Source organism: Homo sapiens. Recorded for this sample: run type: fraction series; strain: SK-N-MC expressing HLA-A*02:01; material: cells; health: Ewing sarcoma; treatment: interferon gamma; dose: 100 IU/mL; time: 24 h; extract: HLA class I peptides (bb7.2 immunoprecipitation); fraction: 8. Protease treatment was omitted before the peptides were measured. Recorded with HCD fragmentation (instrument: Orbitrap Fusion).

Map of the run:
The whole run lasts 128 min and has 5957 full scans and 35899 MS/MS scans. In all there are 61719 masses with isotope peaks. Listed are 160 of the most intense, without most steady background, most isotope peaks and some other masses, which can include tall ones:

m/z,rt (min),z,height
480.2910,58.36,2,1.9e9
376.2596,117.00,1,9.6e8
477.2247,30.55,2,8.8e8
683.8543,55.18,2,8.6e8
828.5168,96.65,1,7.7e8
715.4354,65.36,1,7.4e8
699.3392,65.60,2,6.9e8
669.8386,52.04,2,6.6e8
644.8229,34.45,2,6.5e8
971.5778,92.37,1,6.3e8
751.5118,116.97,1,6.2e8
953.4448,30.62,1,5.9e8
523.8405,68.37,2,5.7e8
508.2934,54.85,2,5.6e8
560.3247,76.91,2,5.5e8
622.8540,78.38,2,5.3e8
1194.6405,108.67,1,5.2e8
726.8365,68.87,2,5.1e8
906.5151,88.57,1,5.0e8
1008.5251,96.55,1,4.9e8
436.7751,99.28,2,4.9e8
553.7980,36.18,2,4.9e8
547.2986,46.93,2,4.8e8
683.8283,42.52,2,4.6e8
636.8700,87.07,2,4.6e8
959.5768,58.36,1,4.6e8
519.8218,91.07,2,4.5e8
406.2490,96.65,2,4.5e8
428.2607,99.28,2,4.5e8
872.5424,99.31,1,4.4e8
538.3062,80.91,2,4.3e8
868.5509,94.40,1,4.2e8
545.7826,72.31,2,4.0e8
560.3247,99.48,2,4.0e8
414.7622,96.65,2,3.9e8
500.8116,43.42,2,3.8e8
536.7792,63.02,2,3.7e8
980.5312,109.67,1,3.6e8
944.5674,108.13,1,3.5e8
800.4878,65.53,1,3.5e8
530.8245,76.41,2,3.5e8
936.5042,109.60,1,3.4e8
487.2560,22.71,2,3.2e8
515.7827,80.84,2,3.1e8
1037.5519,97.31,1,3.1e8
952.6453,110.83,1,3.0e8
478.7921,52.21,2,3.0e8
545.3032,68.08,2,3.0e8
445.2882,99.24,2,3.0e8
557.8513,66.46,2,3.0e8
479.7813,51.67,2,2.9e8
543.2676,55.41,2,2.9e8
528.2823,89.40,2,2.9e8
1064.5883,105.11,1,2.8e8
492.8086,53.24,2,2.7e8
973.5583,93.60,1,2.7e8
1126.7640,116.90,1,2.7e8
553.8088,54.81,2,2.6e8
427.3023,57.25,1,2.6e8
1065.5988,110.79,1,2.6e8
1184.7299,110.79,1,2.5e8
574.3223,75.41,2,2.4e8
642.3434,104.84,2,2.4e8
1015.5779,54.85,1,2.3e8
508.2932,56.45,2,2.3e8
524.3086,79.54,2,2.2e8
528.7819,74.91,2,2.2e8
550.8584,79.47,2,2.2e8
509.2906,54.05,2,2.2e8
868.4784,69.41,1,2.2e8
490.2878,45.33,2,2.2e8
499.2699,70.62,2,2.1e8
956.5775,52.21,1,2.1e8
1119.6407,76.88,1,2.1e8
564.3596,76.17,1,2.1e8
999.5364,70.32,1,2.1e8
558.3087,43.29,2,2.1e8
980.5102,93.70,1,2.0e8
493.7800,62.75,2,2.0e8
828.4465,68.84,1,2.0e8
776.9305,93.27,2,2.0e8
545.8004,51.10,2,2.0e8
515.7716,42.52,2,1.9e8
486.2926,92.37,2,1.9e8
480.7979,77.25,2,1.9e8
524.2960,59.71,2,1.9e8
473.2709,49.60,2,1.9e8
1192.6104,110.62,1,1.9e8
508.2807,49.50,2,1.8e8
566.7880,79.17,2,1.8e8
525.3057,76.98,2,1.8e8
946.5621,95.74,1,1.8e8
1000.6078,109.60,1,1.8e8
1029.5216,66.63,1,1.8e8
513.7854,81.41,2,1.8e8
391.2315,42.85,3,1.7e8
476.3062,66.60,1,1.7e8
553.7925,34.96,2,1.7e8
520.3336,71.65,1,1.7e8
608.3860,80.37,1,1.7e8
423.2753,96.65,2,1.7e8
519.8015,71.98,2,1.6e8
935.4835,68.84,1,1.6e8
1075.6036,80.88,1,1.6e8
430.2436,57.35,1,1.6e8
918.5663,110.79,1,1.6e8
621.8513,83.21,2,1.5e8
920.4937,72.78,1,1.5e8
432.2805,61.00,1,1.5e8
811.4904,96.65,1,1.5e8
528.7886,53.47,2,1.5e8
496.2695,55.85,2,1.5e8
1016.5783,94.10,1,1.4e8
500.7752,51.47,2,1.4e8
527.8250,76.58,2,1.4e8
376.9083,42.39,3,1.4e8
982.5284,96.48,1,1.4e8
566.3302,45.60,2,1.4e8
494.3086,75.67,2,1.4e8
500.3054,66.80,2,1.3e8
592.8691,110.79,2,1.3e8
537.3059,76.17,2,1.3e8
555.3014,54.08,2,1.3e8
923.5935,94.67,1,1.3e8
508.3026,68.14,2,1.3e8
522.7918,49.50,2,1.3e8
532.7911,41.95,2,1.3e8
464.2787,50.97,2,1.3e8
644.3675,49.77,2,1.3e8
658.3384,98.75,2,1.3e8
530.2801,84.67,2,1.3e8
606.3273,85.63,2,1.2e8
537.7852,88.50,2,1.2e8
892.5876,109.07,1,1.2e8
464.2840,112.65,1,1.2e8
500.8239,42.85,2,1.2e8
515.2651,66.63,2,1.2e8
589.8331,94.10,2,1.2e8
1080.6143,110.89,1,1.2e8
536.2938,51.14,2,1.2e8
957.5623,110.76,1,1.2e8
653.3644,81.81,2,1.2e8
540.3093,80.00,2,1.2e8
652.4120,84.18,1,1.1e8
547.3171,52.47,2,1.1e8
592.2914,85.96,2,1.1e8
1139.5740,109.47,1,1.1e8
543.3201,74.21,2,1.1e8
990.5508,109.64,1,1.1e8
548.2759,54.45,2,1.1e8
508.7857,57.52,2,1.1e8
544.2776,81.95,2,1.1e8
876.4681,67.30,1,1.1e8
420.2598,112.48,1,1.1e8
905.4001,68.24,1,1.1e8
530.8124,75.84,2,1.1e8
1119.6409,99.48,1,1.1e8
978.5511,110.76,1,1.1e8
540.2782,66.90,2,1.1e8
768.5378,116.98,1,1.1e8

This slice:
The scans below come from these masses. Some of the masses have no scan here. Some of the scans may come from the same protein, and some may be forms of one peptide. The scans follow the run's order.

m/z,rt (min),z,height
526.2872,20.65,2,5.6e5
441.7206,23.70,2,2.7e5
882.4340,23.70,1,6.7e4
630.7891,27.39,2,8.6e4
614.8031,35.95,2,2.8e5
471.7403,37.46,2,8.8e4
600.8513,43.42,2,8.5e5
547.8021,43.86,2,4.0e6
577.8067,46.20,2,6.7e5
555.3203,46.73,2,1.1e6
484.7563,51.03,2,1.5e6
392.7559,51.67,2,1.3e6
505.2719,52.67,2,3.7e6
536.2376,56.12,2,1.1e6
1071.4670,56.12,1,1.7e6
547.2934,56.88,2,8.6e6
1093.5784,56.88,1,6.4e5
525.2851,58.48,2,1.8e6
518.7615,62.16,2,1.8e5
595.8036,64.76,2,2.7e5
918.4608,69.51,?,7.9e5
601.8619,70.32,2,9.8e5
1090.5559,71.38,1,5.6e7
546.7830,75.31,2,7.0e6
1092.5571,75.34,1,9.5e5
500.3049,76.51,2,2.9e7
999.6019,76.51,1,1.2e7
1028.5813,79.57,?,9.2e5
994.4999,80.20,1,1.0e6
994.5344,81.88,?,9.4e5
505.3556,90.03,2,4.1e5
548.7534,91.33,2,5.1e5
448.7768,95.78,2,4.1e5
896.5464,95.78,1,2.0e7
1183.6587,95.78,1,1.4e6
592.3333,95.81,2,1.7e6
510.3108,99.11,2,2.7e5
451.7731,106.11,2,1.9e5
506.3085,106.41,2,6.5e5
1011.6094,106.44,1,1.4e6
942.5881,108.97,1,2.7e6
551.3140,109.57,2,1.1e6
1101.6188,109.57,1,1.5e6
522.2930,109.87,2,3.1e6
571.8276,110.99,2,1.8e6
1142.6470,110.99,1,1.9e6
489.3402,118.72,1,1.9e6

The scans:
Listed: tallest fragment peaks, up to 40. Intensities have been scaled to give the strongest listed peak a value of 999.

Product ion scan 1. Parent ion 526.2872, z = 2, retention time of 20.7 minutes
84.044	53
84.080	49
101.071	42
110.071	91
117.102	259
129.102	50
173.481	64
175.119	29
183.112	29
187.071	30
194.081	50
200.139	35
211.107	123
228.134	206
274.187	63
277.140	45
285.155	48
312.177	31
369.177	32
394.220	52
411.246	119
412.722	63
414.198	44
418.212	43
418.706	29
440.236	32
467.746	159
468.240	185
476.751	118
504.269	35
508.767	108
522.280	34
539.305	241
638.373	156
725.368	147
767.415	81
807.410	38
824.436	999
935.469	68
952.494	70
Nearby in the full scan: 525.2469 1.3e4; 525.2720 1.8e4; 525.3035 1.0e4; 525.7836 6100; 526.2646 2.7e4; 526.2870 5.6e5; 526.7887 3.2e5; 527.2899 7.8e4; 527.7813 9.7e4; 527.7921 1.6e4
What each peak is:
mz,ion
84.044,imm. E-H2O
101.071,imm. Q
110.071,imm. H
187.071,internal GE
200.139,a_2
211.107,b_2-NH3
228.134,b_2
274.187,y_2
285.155,b_3
394.220,y_3-NH3
411.246,y_3
412.722,y_7 2+
414.198,b_4
467.746,b_8 2+
468.240,y_8-NH3 2+
476.751,y_8 2+
522.280,y_4-NH3
539.305,y_4
638.373,y_5
767.415,y_6
807.410,y_7-NH3
824.436,y_7
935.469,y_8-NH3
952.494,y_8
Interpretation: VQGEVQHRV
Estimated confidence: 99%

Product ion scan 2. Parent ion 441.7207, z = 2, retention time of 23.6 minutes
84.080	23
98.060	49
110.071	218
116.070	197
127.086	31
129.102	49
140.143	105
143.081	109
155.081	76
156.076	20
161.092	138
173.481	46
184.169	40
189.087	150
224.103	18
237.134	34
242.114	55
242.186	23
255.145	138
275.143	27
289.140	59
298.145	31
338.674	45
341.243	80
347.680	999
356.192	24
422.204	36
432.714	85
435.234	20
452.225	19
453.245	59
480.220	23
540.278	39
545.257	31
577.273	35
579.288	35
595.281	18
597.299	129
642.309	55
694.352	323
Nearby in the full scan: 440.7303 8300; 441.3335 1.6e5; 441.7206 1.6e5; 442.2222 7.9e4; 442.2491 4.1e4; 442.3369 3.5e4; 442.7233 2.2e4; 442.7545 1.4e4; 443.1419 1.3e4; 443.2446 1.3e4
What each peak is:
mz,ion
110.071,imm. H
127.086,internal PG-CO
155.081,internal PG
161.092,a_2
189.087,b_2
224.103,internal PGS-H2O
237.134,y_2-H2O
242.114,internal PGS
255.145,y_2
338.674,y_7-H2O 2+
347.680,y_7 2+
356.192,y_3
432.714,parent-H2O 2+
435.234,y_4-H2O
453.245,y_4
540.278,y_5
577.273,internal PGSPTH
579.288,y_6-H2O
597.299,y_6
694.352,y_7
Interpretation: STPGSPTHV
Estimated confidence: 99%

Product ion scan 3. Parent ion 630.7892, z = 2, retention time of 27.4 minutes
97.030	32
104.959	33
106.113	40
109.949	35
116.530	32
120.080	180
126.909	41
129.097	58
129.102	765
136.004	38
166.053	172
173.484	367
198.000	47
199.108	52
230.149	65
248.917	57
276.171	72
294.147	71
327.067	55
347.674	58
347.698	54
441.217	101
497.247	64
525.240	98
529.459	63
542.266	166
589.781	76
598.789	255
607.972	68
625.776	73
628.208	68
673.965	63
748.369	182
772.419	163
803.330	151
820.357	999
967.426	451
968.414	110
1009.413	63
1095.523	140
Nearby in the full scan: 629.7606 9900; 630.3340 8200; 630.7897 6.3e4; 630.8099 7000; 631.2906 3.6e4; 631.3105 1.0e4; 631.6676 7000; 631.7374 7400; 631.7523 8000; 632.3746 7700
What each peak is:
mz,ion
120.080,imm. F
166.053,y_1
230.149,y_2-CH4SO
276.171,internal FK
294.147,y_2
441.217,y_3
525.240,b_4-NH3
542.266,b_4
598.789,parent-CH4SO 2+
803.330,b_6-NH3
820.357,b_6
967.426,b_7
1095.523,b_8
Interpretation: RQQEYDFKM[Oxidation]
Estimated confidence: 98%

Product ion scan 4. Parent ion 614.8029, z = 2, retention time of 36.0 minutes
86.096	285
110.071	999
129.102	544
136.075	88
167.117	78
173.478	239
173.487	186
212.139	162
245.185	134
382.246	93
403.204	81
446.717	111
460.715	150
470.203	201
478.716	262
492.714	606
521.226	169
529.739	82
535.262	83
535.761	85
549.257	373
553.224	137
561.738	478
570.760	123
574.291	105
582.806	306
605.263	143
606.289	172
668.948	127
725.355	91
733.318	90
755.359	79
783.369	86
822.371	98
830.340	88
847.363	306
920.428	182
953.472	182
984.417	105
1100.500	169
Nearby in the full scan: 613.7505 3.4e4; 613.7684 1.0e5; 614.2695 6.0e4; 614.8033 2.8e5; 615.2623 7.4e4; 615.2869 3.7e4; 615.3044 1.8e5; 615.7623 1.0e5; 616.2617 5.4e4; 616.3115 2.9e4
What each peak is:
mz,ion
86.096,imm. L/I
110.071,imm. H
212.139,b_2-CH4SO
245.185,y_2
382.246,y_3
492.714,b_8 2+
549.257,b_9 2+
582.806,parent-CH4SO 2+
606.289,parent-NH3 2+
725.355,y_6
733.318,b_6
783.369,b_7-CH4SO
822.371,y_7-H2O
830.340,b_7-NH3
847.363,b_7
920.428,b_8-CH4SO
953.472,y_8
984.417,b_8
1100.500,y_9
Interpretation: KM[Oxidation]LDDNNHLI
Estimated confidence: 99%

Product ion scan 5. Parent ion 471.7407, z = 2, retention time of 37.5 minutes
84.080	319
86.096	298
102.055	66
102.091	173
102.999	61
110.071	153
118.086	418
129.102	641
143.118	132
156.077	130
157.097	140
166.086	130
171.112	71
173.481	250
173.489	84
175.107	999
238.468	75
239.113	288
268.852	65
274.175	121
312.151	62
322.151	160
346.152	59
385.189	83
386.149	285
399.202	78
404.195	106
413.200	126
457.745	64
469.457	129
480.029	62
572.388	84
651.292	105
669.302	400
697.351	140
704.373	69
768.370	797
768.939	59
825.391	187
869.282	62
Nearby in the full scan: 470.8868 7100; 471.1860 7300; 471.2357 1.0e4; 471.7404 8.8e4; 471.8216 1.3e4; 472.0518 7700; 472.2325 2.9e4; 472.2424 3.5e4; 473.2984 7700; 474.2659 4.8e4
What each peak is:
mz,ion
110.071,imm. H
118.086,y_1
157.097,y_2-H2O
175.107,y_2
239.113,b_2
274.175,y_3
322.151,b_3-CH4SO
386.149,b_3
404.195,b_8-H2O 2+
413.200,b_8 2+
651.292,b_6-H2O
669.302,b_6
704.373,b_7-CH4SO
768.370,b_7
825.391,b_8
Interpretation: THM[Oxidation]PSVVGV
Estimated confidence: 99%

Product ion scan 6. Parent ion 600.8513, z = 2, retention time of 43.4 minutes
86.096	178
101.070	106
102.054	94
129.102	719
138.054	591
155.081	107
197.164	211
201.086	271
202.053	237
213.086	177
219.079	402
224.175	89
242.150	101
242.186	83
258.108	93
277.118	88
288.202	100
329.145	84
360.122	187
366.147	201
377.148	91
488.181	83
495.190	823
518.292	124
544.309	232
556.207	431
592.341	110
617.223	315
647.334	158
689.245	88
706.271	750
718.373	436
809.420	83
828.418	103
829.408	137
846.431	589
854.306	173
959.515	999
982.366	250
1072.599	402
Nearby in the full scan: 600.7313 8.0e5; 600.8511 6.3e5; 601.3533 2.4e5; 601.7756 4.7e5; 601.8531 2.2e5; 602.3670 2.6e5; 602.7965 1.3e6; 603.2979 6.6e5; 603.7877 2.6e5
What each peak is:
mz,ion
86.096,imm. L/I
101.070,imm. Q
102.054,imm. E
224.175,b_2-H2O
242.186,b_2
288.202,y_2
329.145,internal QAE
518.292,y_4
592.341,parent-NH3 2+
647.334,y_5
718.373,y_6
828.418,y_7-H2O
829.408,y_7-NH3
846.431,y_7
959.515,y_8
1072.599,y_9
Interpretation: KLLQAETERL
Estimated confidence: 99%

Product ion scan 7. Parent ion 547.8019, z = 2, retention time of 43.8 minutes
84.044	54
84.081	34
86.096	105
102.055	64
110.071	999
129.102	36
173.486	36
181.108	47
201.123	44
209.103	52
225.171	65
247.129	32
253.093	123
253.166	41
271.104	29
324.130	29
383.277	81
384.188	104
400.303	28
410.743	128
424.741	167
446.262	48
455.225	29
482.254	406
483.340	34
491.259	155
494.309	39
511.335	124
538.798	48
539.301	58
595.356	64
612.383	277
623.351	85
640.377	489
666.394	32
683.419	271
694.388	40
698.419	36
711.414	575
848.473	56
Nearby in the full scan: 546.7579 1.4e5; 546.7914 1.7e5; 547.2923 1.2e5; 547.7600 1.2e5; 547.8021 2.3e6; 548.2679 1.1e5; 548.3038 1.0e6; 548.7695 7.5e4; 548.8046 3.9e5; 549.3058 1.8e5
What each peak is:
mz,ion
84.044,imm. E-H2O
86.096,imm. L/I
102.055,imm. E
110.071,imm. H
181.108,internal AH-CO
209.103,internal AH
247.129,y_2
253.093,internal HD
253.166,b_2-NH3
324.130,internal AHD
383.277,b_3
384.188,y_3
424.741,b_7 2+
455.225,y_4
482.254,b_8 2+
483.340,a_4
494.309,b_4-NH3
511.335,b_4
538.798,parent-H2O 2+
539.301,parent-H2O 2+ isotope
612.383,a_5
623.351,b_5-NH3
640.377,b_5
683.419,a_6
694.388,b_6-NH3
711.414,b_6
848.473,b_7
Interpretation: RLLQEAHDL
Estimated confidence: 99%

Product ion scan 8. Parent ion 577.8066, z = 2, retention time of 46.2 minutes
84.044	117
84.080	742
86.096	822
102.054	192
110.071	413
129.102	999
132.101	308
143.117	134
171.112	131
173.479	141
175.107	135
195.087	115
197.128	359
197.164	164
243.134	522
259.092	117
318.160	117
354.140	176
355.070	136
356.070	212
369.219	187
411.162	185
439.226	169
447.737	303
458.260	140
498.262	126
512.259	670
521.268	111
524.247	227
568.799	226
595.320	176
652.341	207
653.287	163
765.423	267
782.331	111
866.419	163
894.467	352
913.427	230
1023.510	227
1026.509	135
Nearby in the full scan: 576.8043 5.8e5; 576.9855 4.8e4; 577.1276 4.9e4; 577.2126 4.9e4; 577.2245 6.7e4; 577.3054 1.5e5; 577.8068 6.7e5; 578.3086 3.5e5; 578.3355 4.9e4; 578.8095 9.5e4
What each peak is:
mz,ion
84.044,imm. E-H2O
84.080,imm. K-NH3
86.096,imm. L/I
102.054,imm. E
110.071,imm. H
132.101,y_1
143.117,internal GL-CO
171.112,internal GL
195.087,internal HG
243.134,y_2-H2O
259.092,internal EE
318.160,b_6-NH3 2+
354.140,internal TDH
411.162,internal TDHG
439.226,b_8-NH3 2+
447.737,b_8 2+
458.260,b_4
512.259,b_9 2+
568.799,parent-H2O 2+
595.320,b_5
652.341,b_6
765.423,b_7
894.467,b_8
913.427,y_8
1023.510,b_9
1026.509,y_9
Interpretation: KLTDHGLEEI
Estimated confidence: 99%

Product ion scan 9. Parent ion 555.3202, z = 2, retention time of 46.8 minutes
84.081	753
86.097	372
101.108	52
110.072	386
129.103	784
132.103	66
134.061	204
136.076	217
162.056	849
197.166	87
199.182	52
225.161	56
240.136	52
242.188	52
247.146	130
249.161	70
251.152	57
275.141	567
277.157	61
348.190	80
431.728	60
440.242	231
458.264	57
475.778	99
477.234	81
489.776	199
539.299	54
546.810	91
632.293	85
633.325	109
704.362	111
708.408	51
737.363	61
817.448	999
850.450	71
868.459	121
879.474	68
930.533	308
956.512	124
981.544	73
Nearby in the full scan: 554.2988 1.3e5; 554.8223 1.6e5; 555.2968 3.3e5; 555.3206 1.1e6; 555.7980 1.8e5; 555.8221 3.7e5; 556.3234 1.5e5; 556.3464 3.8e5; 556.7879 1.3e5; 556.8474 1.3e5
What each peak is:
mz,ion
84.081,imm. K-NH3
86.097,imm. L/I
101.108,a_1
110.072,imm. H
132.103,y_1
225.161,b_2-NH3
242.188,b_2
431.728,b_8-NH3 2+
440.242,b_8 2+
458.264,b_4
489.776,b_9 2+
539.299,y_5
546.810,parent-NH3 2+
708.408,b_6
850.450,y_8-H2O
868.459,y_8
879.474,b_8
981.544,y_9
Interpretation: KLTDIHGNVL
Estimated confidence: 99%

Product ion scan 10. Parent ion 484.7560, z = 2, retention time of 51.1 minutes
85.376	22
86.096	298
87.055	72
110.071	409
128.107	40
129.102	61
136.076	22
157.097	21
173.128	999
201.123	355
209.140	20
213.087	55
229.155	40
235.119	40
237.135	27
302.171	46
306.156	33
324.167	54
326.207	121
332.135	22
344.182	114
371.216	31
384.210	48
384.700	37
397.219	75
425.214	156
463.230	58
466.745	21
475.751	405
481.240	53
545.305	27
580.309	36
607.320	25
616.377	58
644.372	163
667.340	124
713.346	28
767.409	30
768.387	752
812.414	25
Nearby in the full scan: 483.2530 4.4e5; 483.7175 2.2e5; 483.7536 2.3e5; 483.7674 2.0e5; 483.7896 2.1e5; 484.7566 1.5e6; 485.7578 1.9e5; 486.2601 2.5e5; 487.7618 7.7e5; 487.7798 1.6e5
What each peak is:
mz,ion
86.096,imm. L/I
110.071,imm. H
173.128,a_2
201.123,b_2
209.140,internal VH-CO
213.087,internal PD
235.119,internal HP
237.135,internal VH
302.171,b_3
306.156,internal SVH-H2O
324.167,internal SVH
344.182,y_3
384.700,y_7 2+
425.214,internal TSVH
463.230,y_4-H2O
475.751,parent-H2O 2+
481.240,y_4
580.309,y_5
607.320,b_6-H2O
667.340,y_6
768.387,y_7
Interpretation: SLTSVHPDL
Estimated confidence: 95%

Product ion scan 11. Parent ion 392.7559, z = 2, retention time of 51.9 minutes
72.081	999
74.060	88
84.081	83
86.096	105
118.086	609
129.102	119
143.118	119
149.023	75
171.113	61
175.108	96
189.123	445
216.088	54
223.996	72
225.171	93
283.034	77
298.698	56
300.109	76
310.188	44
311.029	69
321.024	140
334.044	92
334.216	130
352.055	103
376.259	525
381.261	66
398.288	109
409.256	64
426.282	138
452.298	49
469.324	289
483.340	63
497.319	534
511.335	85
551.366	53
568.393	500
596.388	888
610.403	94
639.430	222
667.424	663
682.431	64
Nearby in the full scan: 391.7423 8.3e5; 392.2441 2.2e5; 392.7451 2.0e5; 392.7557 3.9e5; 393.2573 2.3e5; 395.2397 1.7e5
What each peak is:
mz,ion
72.081,imm. V
86.096,imm. L/I
118.086,y_1
171.113,y_2-H2O
189.123,y_2
298.698,b_6 2+
310.188,b_3-NH3
334.216,b_7 2+
398.288,a_4
409.256,b_4-NH3
426.282,b_4
469.324,a_5
497.319,b_5
568.393,a_6
596.388,b_6
639.430,a_7
667.424,b_7
Interpretation: RLGVAVAV
Estimated confidence: 75%

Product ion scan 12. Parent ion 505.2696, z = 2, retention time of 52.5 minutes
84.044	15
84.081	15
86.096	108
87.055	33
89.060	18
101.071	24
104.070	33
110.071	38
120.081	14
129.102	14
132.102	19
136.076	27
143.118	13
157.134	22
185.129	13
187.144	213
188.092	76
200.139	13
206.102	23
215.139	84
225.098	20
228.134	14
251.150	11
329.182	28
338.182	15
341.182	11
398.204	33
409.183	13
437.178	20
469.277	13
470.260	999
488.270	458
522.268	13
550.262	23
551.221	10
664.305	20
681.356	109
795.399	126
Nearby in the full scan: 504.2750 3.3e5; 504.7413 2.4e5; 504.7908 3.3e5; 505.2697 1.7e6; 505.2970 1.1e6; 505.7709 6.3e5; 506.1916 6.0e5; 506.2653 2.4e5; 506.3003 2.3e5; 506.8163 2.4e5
What each peak is:
mz,ion
86.096,imm. L/I
87.055,imm. N
110.071,imm. H
132.102,y_1
187.144,a_2
215.139,b_2
329.182,b_3
338.182,internal SHL
341.182,y_6 2+
398.204,y_7 2+
437.178,internal PDSH
469.277,y_4
550.262,internal PDSHL
681.356,y_6
795.399,y_7
Interpretation: TLNPDSHLI
Estimated confidence: 98%

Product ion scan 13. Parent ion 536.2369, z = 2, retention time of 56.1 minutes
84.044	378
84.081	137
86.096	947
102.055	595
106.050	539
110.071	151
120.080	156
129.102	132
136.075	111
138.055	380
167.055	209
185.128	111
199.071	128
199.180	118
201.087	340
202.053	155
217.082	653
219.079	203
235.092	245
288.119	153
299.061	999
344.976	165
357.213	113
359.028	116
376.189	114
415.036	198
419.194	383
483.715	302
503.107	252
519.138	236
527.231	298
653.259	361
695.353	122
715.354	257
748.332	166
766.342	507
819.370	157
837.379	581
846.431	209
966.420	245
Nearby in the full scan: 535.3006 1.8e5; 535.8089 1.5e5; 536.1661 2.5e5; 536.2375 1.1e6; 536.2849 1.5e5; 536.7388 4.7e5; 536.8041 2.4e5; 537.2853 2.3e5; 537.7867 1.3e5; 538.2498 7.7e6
What each peak is:
mz,ion
84.044,imm. E-H2O
86.096,imm. L/I
102.055,imm. E
106.050,y_1
120.080,imm. F
185.128,internal LA
201.087,internal AE
217.082,y_2-H2O
219.079,b_2
235.092,y_2
288.119,y_3-H2O
527.231,parent-H2O 2+
653.259,b_6
748.332,b_7-H2O
766.342,b_7
819.370,b_8-H2O
837.379,b_8
966.420,b_9
Interpretation: AM[Oxidation]FTGELAES
Estimated confidence: 98%

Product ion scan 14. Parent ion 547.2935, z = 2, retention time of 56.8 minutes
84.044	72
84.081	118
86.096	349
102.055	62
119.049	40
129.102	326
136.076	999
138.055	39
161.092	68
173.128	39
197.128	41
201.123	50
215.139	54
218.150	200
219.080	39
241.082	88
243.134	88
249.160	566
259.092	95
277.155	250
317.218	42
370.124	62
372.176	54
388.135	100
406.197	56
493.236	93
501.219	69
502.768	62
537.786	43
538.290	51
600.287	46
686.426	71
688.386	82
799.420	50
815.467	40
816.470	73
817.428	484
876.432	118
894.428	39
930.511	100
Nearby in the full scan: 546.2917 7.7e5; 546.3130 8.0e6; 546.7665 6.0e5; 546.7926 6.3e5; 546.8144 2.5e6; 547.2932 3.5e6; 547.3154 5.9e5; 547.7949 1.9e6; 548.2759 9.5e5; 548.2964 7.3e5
What each peak is:
mz,ion
84.044,imm. E-H2O
84.081,imm. K-NH3
86.096,imm. L/I
102.055,imm. E
136.076,imm. Y
201.123,y_2-NH3
215.139,internal LE-CO
218.150,y_2
241.082,internal EE-H2O
243.134,internal LE
249.160,a_2
259.092,internal EE
277.155,b_2
317.218,y_3
370.124,internal EEE-H2O
372.176,internal LEE
388.135,internal EEE
406.197,b_3
501.219,internal LEEE
502.768,b_8 2+
538.290,parent-H2O 2+
688.386,y_6
799.420,y_7-H2O
817.428,y_7
876.432,b_7
930.511,y_8
Interpretation: YLEEELVKA
Estimated confidence: 99%

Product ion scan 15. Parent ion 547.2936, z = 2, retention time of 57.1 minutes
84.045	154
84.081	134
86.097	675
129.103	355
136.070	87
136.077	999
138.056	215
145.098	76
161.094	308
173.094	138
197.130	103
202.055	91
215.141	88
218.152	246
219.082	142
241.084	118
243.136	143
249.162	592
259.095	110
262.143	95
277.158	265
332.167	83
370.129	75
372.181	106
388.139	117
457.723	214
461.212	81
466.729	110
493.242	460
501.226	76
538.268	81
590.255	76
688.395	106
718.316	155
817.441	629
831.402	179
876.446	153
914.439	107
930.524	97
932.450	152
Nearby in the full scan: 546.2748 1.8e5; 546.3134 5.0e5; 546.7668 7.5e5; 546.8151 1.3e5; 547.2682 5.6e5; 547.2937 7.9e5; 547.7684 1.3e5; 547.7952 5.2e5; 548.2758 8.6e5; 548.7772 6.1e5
The same precursor as scan 14 and at about the same time. Shared peaks include that scan's b_2, b_7, y_2, y_6, y_7 and y_8.
What each peak is:
mz,ion
84.045,imm. E-H2O
84.081,imm. K-NH3
86.097,imm. L/I
136.077,imm. Y
215.141,internal LE-CO
218.152,y_2
241.084,internal EE-H2O
243.136,internal LE
249.162,a_2
259.095,internal EE
277.158,b_2
370.129,internal EEE-H2O
372.181,internal LEE
388.139,internal EEE
501.226,internal LEEE
688.395,y_6
817.441,y_7
876.446,b_7
930.524,y_8
Interpretation: YLEEELVKA
Estimated confidence: 99%
Likely co-fragmented peptide: AM[Oxidation]LEEQLTAA (2+, m/z 546.77): y_2 161.094, b_2 219.082, y_3 262.143, b_3 332.167, b_4 461.212, b_5 590.255, b_6 718.316, b_7 831.402, b_8 932.450

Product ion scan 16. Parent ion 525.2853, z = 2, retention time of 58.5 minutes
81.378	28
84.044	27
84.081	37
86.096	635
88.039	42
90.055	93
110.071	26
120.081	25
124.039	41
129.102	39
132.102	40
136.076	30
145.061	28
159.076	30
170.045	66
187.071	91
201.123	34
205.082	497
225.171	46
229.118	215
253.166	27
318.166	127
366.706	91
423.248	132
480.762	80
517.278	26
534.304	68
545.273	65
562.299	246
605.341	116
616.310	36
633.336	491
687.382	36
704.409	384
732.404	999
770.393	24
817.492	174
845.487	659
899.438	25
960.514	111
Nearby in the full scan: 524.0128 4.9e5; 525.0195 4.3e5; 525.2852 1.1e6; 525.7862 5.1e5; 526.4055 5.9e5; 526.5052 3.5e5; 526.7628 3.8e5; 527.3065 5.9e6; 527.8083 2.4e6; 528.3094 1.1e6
What each peak is:
mz,ion
84.044,imm. E-H2O
86.096,imm. L/I
88.039,imm. D
90.055,y_1
136.076,imm. Y
187.071,y_2-H2O
201.123,internal ID-CO
205.082,y_2
229.118,internal ID
253.166,b_2-NH3
318.166,y_3
366.706,b_6 2+
423.248,b_7 2+
480.762,b_8 2+
534.304,a_4
545.273,b_4-NH3
562.299,b_4
605.341,a_5
616.310,b_5-NH3
633.336,b_5
704.409,a_6
732.404,b_6
817.492,a_7
845.487,b_7
960.514,b_8
Interpretation: RLYEAVIDA
Estimated confidence: 99%

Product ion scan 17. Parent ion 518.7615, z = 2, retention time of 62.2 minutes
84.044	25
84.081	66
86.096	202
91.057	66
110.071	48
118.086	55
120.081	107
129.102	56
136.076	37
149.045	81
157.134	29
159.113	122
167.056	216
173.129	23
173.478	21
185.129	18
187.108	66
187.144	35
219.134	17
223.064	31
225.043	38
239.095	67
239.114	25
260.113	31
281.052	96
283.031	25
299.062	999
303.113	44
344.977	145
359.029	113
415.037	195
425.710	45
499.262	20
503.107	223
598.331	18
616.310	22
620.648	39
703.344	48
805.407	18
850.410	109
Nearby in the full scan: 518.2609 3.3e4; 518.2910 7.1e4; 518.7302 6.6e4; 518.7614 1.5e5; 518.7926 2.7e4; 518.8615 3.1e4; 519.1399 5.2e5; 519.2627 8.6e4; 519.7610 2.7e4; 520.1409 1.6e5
What each peak is:
mz,ion
86.096,imm. L/I
110.071,imm. H
120.081,imm. F
159.113,a_2
187.108,b_2
239.114,y_2-CH4SO
303.113,y_2
425.710,y_7 2+
616.310,y_5
703.344,y_6
850.410,y_7
Interpretation: SVFSVTIHM[Oxidation]
Estimated confidence: 98%

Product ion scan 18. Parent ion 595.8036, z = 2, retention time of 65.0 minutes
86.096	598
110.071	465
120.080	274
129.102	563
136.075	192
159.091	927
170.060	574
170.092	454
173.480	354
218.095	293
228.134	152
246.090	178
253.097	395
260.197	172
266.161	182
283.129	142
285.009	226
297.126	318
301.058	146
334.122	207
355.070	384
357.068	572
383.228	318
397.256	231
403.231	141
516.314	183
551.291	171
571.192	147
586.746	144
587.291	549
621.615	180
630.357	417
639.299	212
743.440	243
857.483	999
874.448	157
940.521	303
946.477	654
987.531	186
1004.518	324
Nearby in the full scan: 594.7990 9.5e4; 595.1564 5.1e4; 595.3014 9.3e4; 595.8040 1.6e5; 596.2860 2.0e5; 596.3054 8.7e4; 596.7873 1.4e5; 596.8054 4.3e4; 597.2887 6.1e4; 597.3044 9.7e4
What each peak is:
mz,ion
86.096,imm. L/I
159.091,imm. W
334.122,b_2
403.231,y_3
516.314,y_4
587.291,parent-NH3 2+
630.357,y_5
743.440,y_6
857.483,y_7
940.521,y_8-CH4SO
1004.518,y_8
Interpretation: WM[Oxidation]NINLREV
Estimated confidence: 99%

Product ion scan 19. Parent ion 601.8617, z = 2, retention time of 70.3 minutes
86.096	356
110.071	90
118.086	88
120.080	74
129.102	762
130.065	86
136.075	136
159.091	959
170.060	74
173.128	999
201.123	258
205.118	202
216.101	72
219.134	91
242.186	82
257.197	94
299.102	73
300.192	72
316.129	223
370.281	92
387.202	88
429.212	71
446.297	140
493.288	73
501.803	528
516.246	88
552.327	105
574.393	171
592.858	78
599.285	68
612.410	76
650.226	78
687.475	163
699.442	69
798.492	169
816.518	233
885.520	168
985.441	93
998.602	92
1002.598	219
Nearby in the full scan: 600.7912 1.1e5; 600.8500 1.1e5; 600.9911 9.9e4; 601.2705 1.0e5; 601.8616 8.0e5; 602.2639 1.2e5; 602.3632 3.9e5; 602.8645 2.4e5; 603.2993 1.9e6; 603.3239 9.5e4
What each peak is:
mz,ion
86.096,imm. L/I
118.086,y_1
159.091,imm. W
173.128,a_2
201.123,b_2
205.118,y_2
242.186,internal LK
257.197,internal KK
300.192,y_3-H2O
316.129,internal WE
370.281,internal LKK
387.202,b_3
429.212,internal LWE
446.297,y_4
493.288,y_8-NH3 2+
501.803,y_8 2+
516.246,b_4
574.393,y_5
592.858,parent-H2O 2+
687.475,y_6
816.518,y_7
885.520,b_7
998.602,b_8
1002.598,y_8
Interpretation: SLWELKKLSV
Estimated confidence: 99%

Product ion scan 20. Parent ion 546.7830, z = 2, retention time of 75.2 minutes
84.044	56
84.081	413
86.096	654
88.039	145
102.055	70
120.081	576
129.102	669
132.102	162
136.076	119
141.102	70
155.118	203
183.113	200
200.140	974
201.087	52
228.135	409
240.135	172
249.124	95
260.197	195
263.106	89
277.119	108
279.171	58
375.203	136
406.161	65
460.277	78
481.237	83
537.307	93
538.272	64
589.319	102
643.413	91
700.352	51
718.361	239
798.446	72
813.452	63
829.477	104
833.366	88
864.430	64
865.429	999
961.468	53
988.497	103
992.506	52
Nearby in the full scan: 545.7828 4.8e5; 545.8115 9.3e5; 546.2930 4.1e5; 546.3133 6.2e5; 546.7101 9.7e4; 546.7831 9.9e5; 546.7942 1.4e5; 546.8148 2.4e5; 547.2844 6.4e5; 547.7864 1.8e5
What each peak is:
mz,ion
84.044,imm. E-H2O
84.081,imm. K-NH3
86.096,imm. L/I
102.055,imm. E
120.081,imm. F
132.102,y_1
200.140,a_2
201.087,internal EA
228.135,b_2
249.124,internal FE-CO
260.197,y_2
277.119,internal FE
375.203,b_3
406.161,internal FEE
460.277,y_4
481.237,b_8 2+
538.272,parent-NH3 2+
589.319,y_5
700.352,y_6-H2O
718.361,y_6
833.366,b_7
865.429,y_7
961.468,b_8
Interpretation: NLFEEAEKL
Estimated confidence: 99%

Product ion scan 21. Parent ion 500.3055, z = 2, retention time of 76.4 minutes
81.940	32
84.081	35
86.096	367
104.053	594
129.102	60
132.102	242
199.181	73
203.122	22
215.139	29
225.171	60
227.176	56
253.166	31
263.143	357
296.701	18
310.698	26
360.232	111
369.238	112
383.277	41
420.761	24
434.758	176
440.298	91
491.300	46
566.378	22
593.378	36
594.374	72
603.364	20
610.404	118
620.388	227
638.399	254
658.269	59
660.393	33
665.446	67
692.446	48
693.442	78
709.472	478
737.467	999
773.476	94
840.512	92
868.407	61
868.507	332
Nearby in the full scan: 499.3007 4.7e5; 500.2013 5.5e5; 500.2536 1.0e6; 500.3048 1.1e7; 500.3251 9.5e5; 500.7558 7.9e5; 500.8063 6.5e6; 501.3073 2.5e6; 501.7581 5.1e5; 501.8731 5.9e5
What each peak is:
mz,ion
86.096,imm. L/I
104.053,imm. M
132.102,y_1
199.181,internal LL-CO
227.176,internal LL
253.166,b_2-NH3
263.143,y_2
310.698,b_6-H2O 2+
360.232,b_7-H2O 2+
369.238,b_7 2+
383.277,b_3
434.758,b_8 2+
440.298,b_4
491.300,parent-H2O 2+
610.404,a_6
620.388,b_6-H2O
638.399,b_6
709.472,a_7
737.467,b_7
840.512,a_8
868.507,b_8
Interpretation: RLLGPTVML
Estimated confidence: 99%

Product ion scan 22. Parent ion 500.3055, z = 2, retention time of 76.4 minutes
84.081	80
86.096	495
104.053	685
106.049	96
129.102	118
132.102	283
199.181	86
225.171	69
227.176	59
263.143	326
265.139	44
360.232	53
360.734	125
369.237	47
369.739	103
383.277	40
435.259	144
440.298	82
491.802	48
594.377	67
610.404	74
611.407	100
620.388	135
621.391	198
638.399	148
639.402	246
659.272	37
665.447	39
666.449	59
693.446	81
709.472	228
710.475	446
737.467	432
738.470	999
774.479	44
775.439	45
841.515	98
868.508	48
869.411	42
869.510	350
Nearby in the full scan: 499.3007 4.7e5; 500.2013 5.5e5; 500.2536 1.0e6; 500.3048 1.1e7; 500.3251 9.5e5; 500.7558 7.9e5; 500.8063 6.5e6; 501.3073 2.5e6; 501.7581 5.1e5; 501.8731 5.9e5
The same precursor as scan 21 and at about the same time. The peaks in common include that scan's b_3, b_4, b_6, b_7, b_7 2+, b_8, y_1 and y_2.
What each peak is:
mz,ion
86.096,imm. L/I
104.053,imm. M
132.102,y_1
199.181,internal LL-CO
227.176,internal LL
263.143,y_2
360.232,b_7-H2O 2+
369.237,b_7 2+
383.277,b_3
440.298,b_4
610.404,a_6
620.388,b_6-H2O
638.399,b_6
709.472,a_7
737.467,b_7
868.508,b_8
Interpretation: RLLGPTVML
Estimated confidence: 99%

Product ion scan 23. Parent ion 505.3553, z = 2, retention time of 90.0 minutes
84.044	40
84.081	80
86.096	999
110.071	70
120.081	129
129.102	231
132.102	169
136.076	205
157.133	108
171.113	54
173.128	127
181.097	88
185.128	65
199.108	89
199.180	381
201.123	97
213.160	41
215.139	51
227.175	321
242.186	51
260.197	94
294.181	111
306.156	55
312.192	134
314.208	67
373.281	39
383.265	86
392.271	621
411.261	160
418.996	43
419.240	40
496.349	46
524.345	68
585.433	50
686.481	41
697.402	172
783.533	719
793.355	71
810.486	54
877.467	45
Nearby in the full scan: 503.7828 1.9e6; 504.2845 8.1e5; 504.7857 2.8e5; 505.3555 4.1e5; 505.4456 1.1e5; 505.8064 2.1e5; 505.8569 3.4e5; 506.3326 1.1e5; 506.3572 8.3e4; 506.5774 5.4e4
What each peak is:
mz,ion
84.081,imm. K-NH3
86.096,imm. L/I
132.102,y_1
171.113,internal PT-CO
181.097,internal PT-H2O
199.108,internal PT
199.180,a_2
213.160,internal LV
215.139,internal TL
227.175,b_2
242.186,y_2-H2O
260.197,y_2
294.181,internal LPT-H2O
312.192,internal LPT
314.208,internal TLV
373.281,y_3
383.265,y_7-H2O 2+
392.271,y_7 2+
411.261,internal PTLV
496.349,parent-H2O 2+
524.345,internal PTLVI
585.433,y_5
686.481,y_6
783.533,y_7
Interpretation: ILPTLVIKL
Estimated confidence: 95%

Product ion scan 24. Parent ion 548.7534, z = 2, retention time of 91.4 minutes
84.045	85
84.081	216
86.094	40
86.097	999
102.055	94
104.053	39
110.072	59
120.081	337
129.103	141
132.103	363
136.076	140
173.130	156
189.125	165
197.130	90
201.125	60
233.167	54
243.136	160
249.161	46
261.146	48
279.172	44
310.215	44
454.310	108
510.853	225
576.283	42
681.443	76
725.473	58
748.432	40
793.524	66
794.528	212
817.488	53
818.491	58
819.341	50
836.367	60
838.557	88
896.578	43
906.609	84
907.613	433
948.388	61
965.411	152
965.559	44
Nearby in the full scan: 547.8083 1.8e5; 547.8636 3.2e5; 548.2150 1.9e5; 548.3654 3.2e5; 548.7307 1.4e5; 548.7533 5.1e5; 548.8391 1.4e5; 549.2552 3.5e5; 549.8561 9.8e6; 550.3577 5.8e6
What each peak is:
mz,ion
84.045,imm. E-H2O
86.097,imm. L/I
102.055,imm. E
104.053,imm. M
120.081,imm. F
132.103,y_1
173.130,a_2
201.125,b_2
243.136,y_2-H2O
261.146,y_2
576.283,b_5
819.341,b_7-NH3
836.367,b_7
948.388,b_8-NH3
965.411,b_8
Interpretation: SLFNNMEEL
Estimated confidence: 95%

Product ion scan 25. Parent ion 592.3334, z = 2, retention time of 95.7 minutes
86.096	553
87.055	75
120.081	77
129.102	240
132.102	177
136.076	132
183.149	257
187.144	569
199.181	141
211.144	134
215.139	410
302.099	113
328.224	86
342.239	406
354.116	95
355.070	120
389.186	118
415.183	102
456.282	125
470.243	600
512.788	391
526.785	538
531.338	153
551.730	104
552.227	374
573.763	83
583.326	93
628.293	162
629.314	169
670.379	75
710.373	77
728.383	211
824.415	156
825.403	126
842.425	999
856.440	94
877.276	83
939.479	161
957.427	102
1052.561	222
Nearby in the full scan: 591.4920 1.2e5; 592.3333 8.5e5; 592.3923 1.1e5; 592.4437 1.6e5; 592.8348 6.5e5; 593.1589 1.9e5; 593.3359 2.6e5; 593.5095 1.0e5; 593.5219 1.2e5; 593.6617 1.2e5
What each peak is:
mz,ion
86.096,imm. L/I
87.055,imm. N
132.102,y_1
183.149,internal PL-CO
187.144,a_2
211.144,internal PL
215.139,b_2
302.099,internal GED
328.224,b_3
342.239,y_3
415.183,internal IGED
456.282,y_4
583.326,parent-H2O 2+
629.314,b_6
670.379,y_6
710.373,b_7-H2O
728.383,b_7
824.415,b_8-H2O
825.403,b_8-NH3
842.425,b_8
856.440,y_8
939.479,b_9
1052.561,b_10
Interpretation: TLIGEDVNPLI
Estimated confidence: 99%

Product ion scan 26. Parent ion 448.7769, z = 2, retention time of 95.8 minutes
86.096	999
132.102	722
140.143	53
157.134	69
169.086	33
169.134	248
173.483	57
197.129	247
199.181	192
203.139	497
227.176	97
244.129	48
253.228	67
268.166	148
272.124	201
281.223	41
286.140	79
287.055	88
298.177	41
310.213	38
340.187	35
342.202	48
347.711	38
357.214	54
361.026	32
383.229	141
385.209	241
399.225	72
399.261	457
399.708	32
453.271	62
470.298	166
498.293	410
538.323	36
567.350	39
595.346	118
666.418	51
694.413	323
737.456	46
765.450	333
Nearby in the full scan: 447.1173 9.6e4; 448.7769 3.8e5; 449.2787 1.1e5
What each peak is:
mz,ion
86.096,imm. L/I
132.102,y_1
169.134,internal VP-CO
197.129,internal VP
199.181,a_2
203.139,y_2
227.176,b_2
268.166,internal PVA
272.124,internal DGV
286.140,internal LDG
342.202,b_3
385.209,internal LDGV
399.225,b_4
399.261,y_4
470.298,a_5
498.293,b_5
567.350,a_6
595.346,b_6
666.418,a_7
694.413,b_7
737.456,a_8
765.450,b_8
Interpretation: LLDGVPVAL
Estimated confidence: 99%

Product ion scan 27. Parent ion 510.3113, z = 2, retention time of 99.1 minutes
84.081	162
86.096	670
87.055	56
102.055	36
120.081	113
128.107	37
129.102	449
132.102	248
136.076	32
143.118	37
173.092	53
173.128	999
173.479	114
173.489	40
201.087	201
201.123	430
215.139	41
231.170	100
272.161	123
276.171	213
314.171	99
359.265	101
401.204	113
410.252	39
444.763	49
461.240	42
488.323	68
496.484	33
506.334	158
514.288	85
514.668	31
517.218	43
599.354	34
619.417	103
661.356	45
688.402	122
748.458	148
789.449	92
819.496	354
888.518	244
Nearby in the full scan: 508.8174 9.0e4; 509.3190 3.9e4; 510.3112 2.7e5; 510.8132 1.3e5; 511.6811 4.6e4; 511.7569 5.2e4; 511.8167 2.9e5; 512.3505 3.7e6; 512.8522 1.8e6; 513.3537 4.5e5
What each peak is:
mz,ion
84.081,imm. K-NH3
86.096,imm. L/I
102.055,imm. E
120.081,imm. F
132.102,y_1
173.092,internal AE-CO
173.128,a_2
201.087,internal AE
201.123,b_2
231.170,y_2
272.161,b_3
276.171,internal FK
314.171,internal LAE
359.265,y_3
401.204,b_4
410.252,y_7 2+
444.763,b_8 2+
461.240,internal AEIF
488.323,y_4-H2O
506.334,y_4
514.288,b_5
619.417,y_5
661.356,b_6
748.458,y_6
789.449,b_7
819.496,y_7
888.518,b_8
Interpretation: SLAEIFKVL
Estimated confidence: 99%

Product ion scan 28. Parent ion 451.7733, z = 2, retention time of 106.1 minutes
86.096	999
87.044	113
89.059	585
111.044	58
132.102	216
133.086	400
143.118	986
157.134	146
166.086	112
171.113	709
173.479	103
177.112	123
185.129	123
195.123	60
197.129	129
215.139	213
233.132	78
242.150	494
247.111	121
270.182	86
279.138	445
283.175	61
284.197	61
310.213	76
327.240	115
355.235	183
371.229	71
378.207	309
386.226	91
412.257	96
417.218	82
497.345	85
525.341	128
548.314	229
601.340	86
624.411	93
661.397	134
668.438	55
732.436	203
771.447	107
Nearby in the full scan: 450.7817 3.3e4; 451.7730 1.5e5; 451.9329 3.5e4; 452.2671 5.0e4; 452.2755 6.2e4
What each peak is:
mz,ion
86.096,imm. L/I
132.102,y_1
143.118,a_2
157.134,internal LA-CO
171.113,b_2
185.129,internal LA
215.139,y_2-CH4SO
242.150,b_3
247.111,internal VM[Oxidation]
270.182,internal GLV
279.138,y_2
284.197,internal LGL
327.240,a_4
355.235,b_4
378.207,y_3
412.257,b_5
417.218,internal GLVM[Oxidation]
497.345,a_6
525.341,b_6
548.314,y_5
624.411,b_7
661.397,y_6
668.438,y_7-CH4SO
732.436,y_7
771.447,b_8
Interpretation: GLALGLVM[Oxidation]L
Estimated confidence: 99%

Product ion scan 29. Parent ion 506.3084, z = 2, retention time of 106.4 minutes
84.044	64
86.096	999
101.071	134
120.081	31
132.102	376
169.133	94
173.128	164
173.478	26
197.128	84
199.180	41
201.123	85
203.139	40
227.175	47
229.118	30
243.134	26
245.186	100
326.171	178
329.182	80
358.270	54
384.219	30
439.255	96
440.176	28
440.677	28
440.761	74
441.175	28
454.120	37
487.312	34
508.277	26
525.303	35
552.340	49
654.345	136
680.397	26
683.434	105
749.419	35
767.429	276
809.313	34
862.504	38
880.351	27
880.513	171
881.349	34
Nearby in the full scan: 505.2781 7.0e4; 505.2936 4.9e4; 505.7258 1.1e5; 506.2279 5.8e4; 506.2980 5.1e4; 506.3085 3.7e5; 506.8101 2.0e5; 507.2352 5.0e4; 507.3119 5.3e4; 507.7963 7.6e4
What each peak is:
mz,ion
84.044,imm. E-H2O
86.096,imm. L/I
101.071,imm. Q
132.102,y_1
169.133,internal PV-CO
173.128,a_2
197.128,internal PV
201.123,b_2
227.175,y_2-H2O
229.118,internal VE
243.134,internal EL
245.186,y_2
326.171,internal PVE
329.182,b_3
358.270,y_3
439.255,internal PVEL
487.312,y_4
508.277,b_5-NH3
525.303,b_5
552.340,internal PVELL
654.345,b_6
683.434,y_6
749.419,b_7-H2O
767.429,b_7
862.504,b_8-H2O
880.513,b_8
Interpretation: SLQPVELLL
Estimated confidence: 99%

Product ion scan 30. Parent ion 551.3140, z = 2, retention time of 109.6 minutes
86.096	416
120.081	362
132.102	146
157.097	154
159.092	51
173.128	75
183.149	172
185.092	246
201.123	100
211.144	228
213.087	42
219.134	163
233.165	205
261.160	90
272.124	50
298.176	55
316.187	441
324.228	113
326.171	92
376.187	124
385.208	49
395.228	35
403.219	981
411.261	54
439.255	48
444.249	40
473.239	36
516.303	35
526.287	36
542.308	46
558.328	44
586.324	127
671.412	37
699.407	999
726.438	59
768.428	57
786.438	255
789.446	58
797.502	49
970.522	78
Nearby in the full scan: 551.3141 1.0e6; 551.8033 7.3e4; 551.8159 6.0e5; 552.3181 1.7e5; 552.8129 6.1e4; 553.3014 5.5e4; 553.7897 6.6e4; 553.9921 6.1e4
What each peak is:
mz,ion
86.096,imm. L/I
120.081,imm. F
132.102,y_1
157.097,internal SP-CO
183.149,internal PL-CO
185.092,internal SP
201.123,y_2-H2O
211.144,internal PL
213.087,internal DP
219.134,y_2
233.165,a_2
261.160,b_2
272.124,internal SPS
298.176,y_3-H2O
316.187,y_3
324.228,internal PLL
326.171,internal LDP
376.187,b_3
385.208,y_4-H2O
403.219,y_4
411.261,internal PLLS
439.255,internal LDPL
473.239,b_4
516.303,y_5
542.308,parent-H2O 2+
558.328,a_5
586.324,b_5
671.412,a_6
699.407,b_6
726.438,y_7
768.428,b_7-H2O
786.438,b_7
970.522,b_9
Interpretation: FLDPLLSPSL
Estimated confidence: 99%

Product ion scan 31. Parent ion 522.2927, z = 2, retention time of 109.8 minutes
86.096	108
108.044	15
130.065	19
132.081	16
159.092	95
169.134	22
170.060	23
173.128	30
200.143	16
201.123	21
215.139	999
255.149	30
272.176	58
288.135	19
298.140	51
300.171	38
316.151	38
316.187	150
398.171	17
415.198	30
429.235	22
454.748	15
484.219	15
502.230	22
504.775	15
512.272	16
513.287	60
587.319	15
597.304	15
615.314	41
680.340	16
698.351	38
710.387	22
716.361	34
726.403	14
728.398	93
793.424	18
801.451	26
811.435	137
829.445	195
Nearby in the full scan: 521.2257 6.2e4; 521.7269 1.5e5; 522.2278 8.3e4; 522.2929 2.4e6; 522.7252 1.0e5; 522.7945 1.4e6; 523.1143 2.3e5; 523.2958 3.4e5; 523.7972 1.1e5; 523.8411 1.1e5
What each peak is:
mz,ion
86.096,imm. L/I
159.092,imm. W
173.128,internal SL-CO
201.123,internal SL
215.139,y_2
272.176,a_2
298.140,internal LDS-H2O
300.171,b_2
316.151,internal LDS
316.187,y_3
415.198,b_3
429.235,internal LDSL
484.219,b_4-H2O
502.230,b_4
513.287,parent-H2O 2+
587.319,a_5
597.304,b_5-H2O
615.314,b_5
710.387,b_6-H2O
726.403,y_7-H2O
728.398,b_6
801.451,a_7
811.435,b_7-H2O
829.445,b_7
Interpretation: WLDSLLTPV
Estimated confidence: 99%

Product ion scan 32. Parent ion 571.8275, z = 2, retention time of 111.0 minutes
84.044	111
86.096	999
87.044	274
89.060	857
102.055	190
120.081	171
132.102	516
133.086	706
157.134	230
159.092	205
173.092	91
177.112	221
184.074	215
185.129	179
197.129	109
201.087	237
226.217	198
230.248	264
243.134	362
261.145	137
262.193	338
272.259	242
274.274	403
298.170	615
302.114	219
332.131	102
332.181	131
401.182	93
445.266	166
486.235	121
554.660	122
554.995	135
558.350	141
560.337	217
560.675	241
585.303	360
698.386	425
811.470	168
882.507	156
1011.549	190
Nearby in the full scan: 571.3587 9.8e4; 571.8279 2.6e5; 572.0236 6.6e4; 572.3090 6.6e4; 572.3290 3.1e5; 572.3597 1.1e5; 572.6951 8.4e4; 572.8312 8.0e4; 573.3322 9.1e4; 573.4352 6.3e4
What each peak is:
mz,ion
84.044,imm. E-H2O
86.096,imm. L/I
102.055,imm. E
132.102,y_1
157.134,a_2
159.092,imm. W
173.092,internal AE-CO
185.129,b_2
201.087,internal AE
243.134,y_2-H2O
261.145,y_2
302.114,internal WD
332.181,y_3
401.182,internal WDV
445.266,y_4
486.235,b_4
558.350,y_5
585.303,b_5
698.386,b_6
811.470,b_7
882.507,b_8
1011.549,b_9
Interpretation: ALWDVIIAEL
Estimated confidence: 99%

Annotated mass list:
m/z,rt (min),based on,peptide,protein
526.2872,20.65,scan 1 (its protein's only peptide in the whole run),VQGEVQHRV,GON7 (rests on one peptide)
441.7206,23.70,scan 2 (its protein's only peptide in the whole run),STPGSPTHV,HAPSTR1 (rests on one peptide)
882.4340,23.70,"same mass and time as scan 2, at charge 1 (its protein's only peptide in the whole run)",STPGSPTHV,HAPSTR1 (rests on one peptide)
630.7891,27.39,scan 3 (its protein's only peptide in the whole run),RQQEYDFKM[Oxidation],LMNB2 (rests on one peptide)
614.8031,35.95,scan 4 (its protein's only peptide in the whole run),KM[Oxidation]LDDNNHLI,SS18 (rests on one peptide)
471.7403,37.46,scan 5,THM[Oxidation]PSVVGV,PSMD1
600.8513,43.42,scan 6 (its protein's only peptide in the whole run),KLLQAETERL,DLGAP4 (rests on one peptide)
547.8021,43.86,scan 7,RLLQEAHDL,APPBP2
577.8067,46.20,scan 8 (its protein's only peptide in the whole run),KLTDHGLEEI,STAMBP (rests on one peptide)
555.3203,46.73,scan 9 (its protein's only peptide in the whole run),KLTDIHGNVL,BPNT1 (rests on one peptide)
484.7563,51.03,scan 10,SLTSVHPDL,CCZ1
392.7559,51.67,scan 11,RLGVAVAV (uncertain),"KLHL20, if the peptide is right"
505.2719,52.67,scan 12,TLNPDSHLI,LAMB1
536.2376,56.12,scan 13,AM[Oxidation]FTGELAES,KLHL20
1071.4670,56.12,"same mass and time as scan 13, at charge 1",AM[Oxidation]FTGELAES,KLHL20
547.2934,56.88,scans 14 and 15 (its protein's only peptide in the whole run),YLEEELVKA,ITPKC (rests on one peptide)
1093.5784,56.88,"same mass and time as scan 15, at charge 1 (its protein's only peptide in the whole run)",YLEEELVKA,ITPKC (rests on one peptide)
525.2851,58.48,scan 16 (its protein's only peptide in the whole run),RLYEAVIDA,DMXL1 (rests on one peptide)
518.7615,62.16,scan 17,SVFSVTIHM[Oxidation],KIF11
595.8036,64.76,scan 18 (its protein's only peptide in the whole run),WM[Oxidation]NINLREV,LSM4 (rests on one peptide)
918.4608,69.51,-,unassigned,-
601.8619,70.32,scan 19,SLWELKKLSV,CEBPZ
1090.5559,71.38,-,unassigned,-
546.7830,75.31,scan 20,NLFEEAEKL,LAMB1
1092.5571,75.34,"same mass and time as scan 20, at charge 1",NLFEEAEKL,LAMB1
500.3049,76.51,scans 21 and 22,RLLGPTVML,KRI1
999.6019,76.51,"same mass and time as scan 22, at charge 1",RLLGPTVML,KRI1
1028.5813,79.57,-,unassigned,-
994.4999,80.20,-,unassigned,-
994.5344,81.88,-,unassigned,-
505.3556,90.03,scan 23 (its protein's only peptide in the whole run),ILPTLVIKL,CLN3 (rests on one peptide)
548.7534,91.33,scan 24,SLFNNMEEL,KIF11
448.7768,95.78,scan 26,LLDGVPVAL,NEK7
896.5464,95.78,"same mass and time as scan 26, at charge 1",LLDGVPVAL,NEK7
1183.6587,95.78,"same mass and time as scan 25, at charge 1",TLIGEDVNPLI,MSH3
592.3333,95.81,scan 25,TLIGEDVNPLI,MSH3
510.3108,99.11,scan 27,SLAEIFKVL,LRRC8B
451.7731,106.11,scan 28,GLALGLVM[Oxidation]L,PSMD1
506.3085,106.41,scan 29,SLQPVELLL,MSH3
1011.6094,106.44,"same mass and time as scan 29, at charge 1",SLQPVELLL,MSH3
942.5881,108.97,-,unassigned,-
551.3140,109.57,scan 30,FLDPLLSPSL,EFR3A
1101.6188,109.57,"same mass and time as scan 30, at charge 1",FLDPLLSPSL,EFR3A
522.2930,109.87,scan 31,WLDSLLTPV,IRF1
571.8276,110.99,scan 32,ALWDVIIAEL,LAMB1
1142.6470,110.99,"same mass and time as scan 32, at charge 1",ALWDVIIAEL,LAMB1
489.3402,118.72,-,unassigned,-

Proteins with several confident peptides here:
- Scans 5 and 28: 2 peptides of 26S proteasome non-ATPase regulatory subunit 1 (PSMD1, Q99460). These scans cover residues 513-521 and 755-763 of its 953 residues.
- Scans 12, 20 and 32: 3 peptides of Laminin subunit beta-1 (LAMB1, P07942). These scans cover residues 88-96, 1184-1193 and 1248-1256 of its 1786 residues.
- Scans 17 and 24: 2 peptides of Kinesin-like protein KIF11 (KIF11, P52732). These scans cover residues 237-245 and 540-548 of its 1056 residues.
- Scans 25 and 29: 2 peptides of DNA mismatch repair protein Msh3 (MSH3, P20585). These scans cover residues 338-348 and 420-428 of its 1137 residues.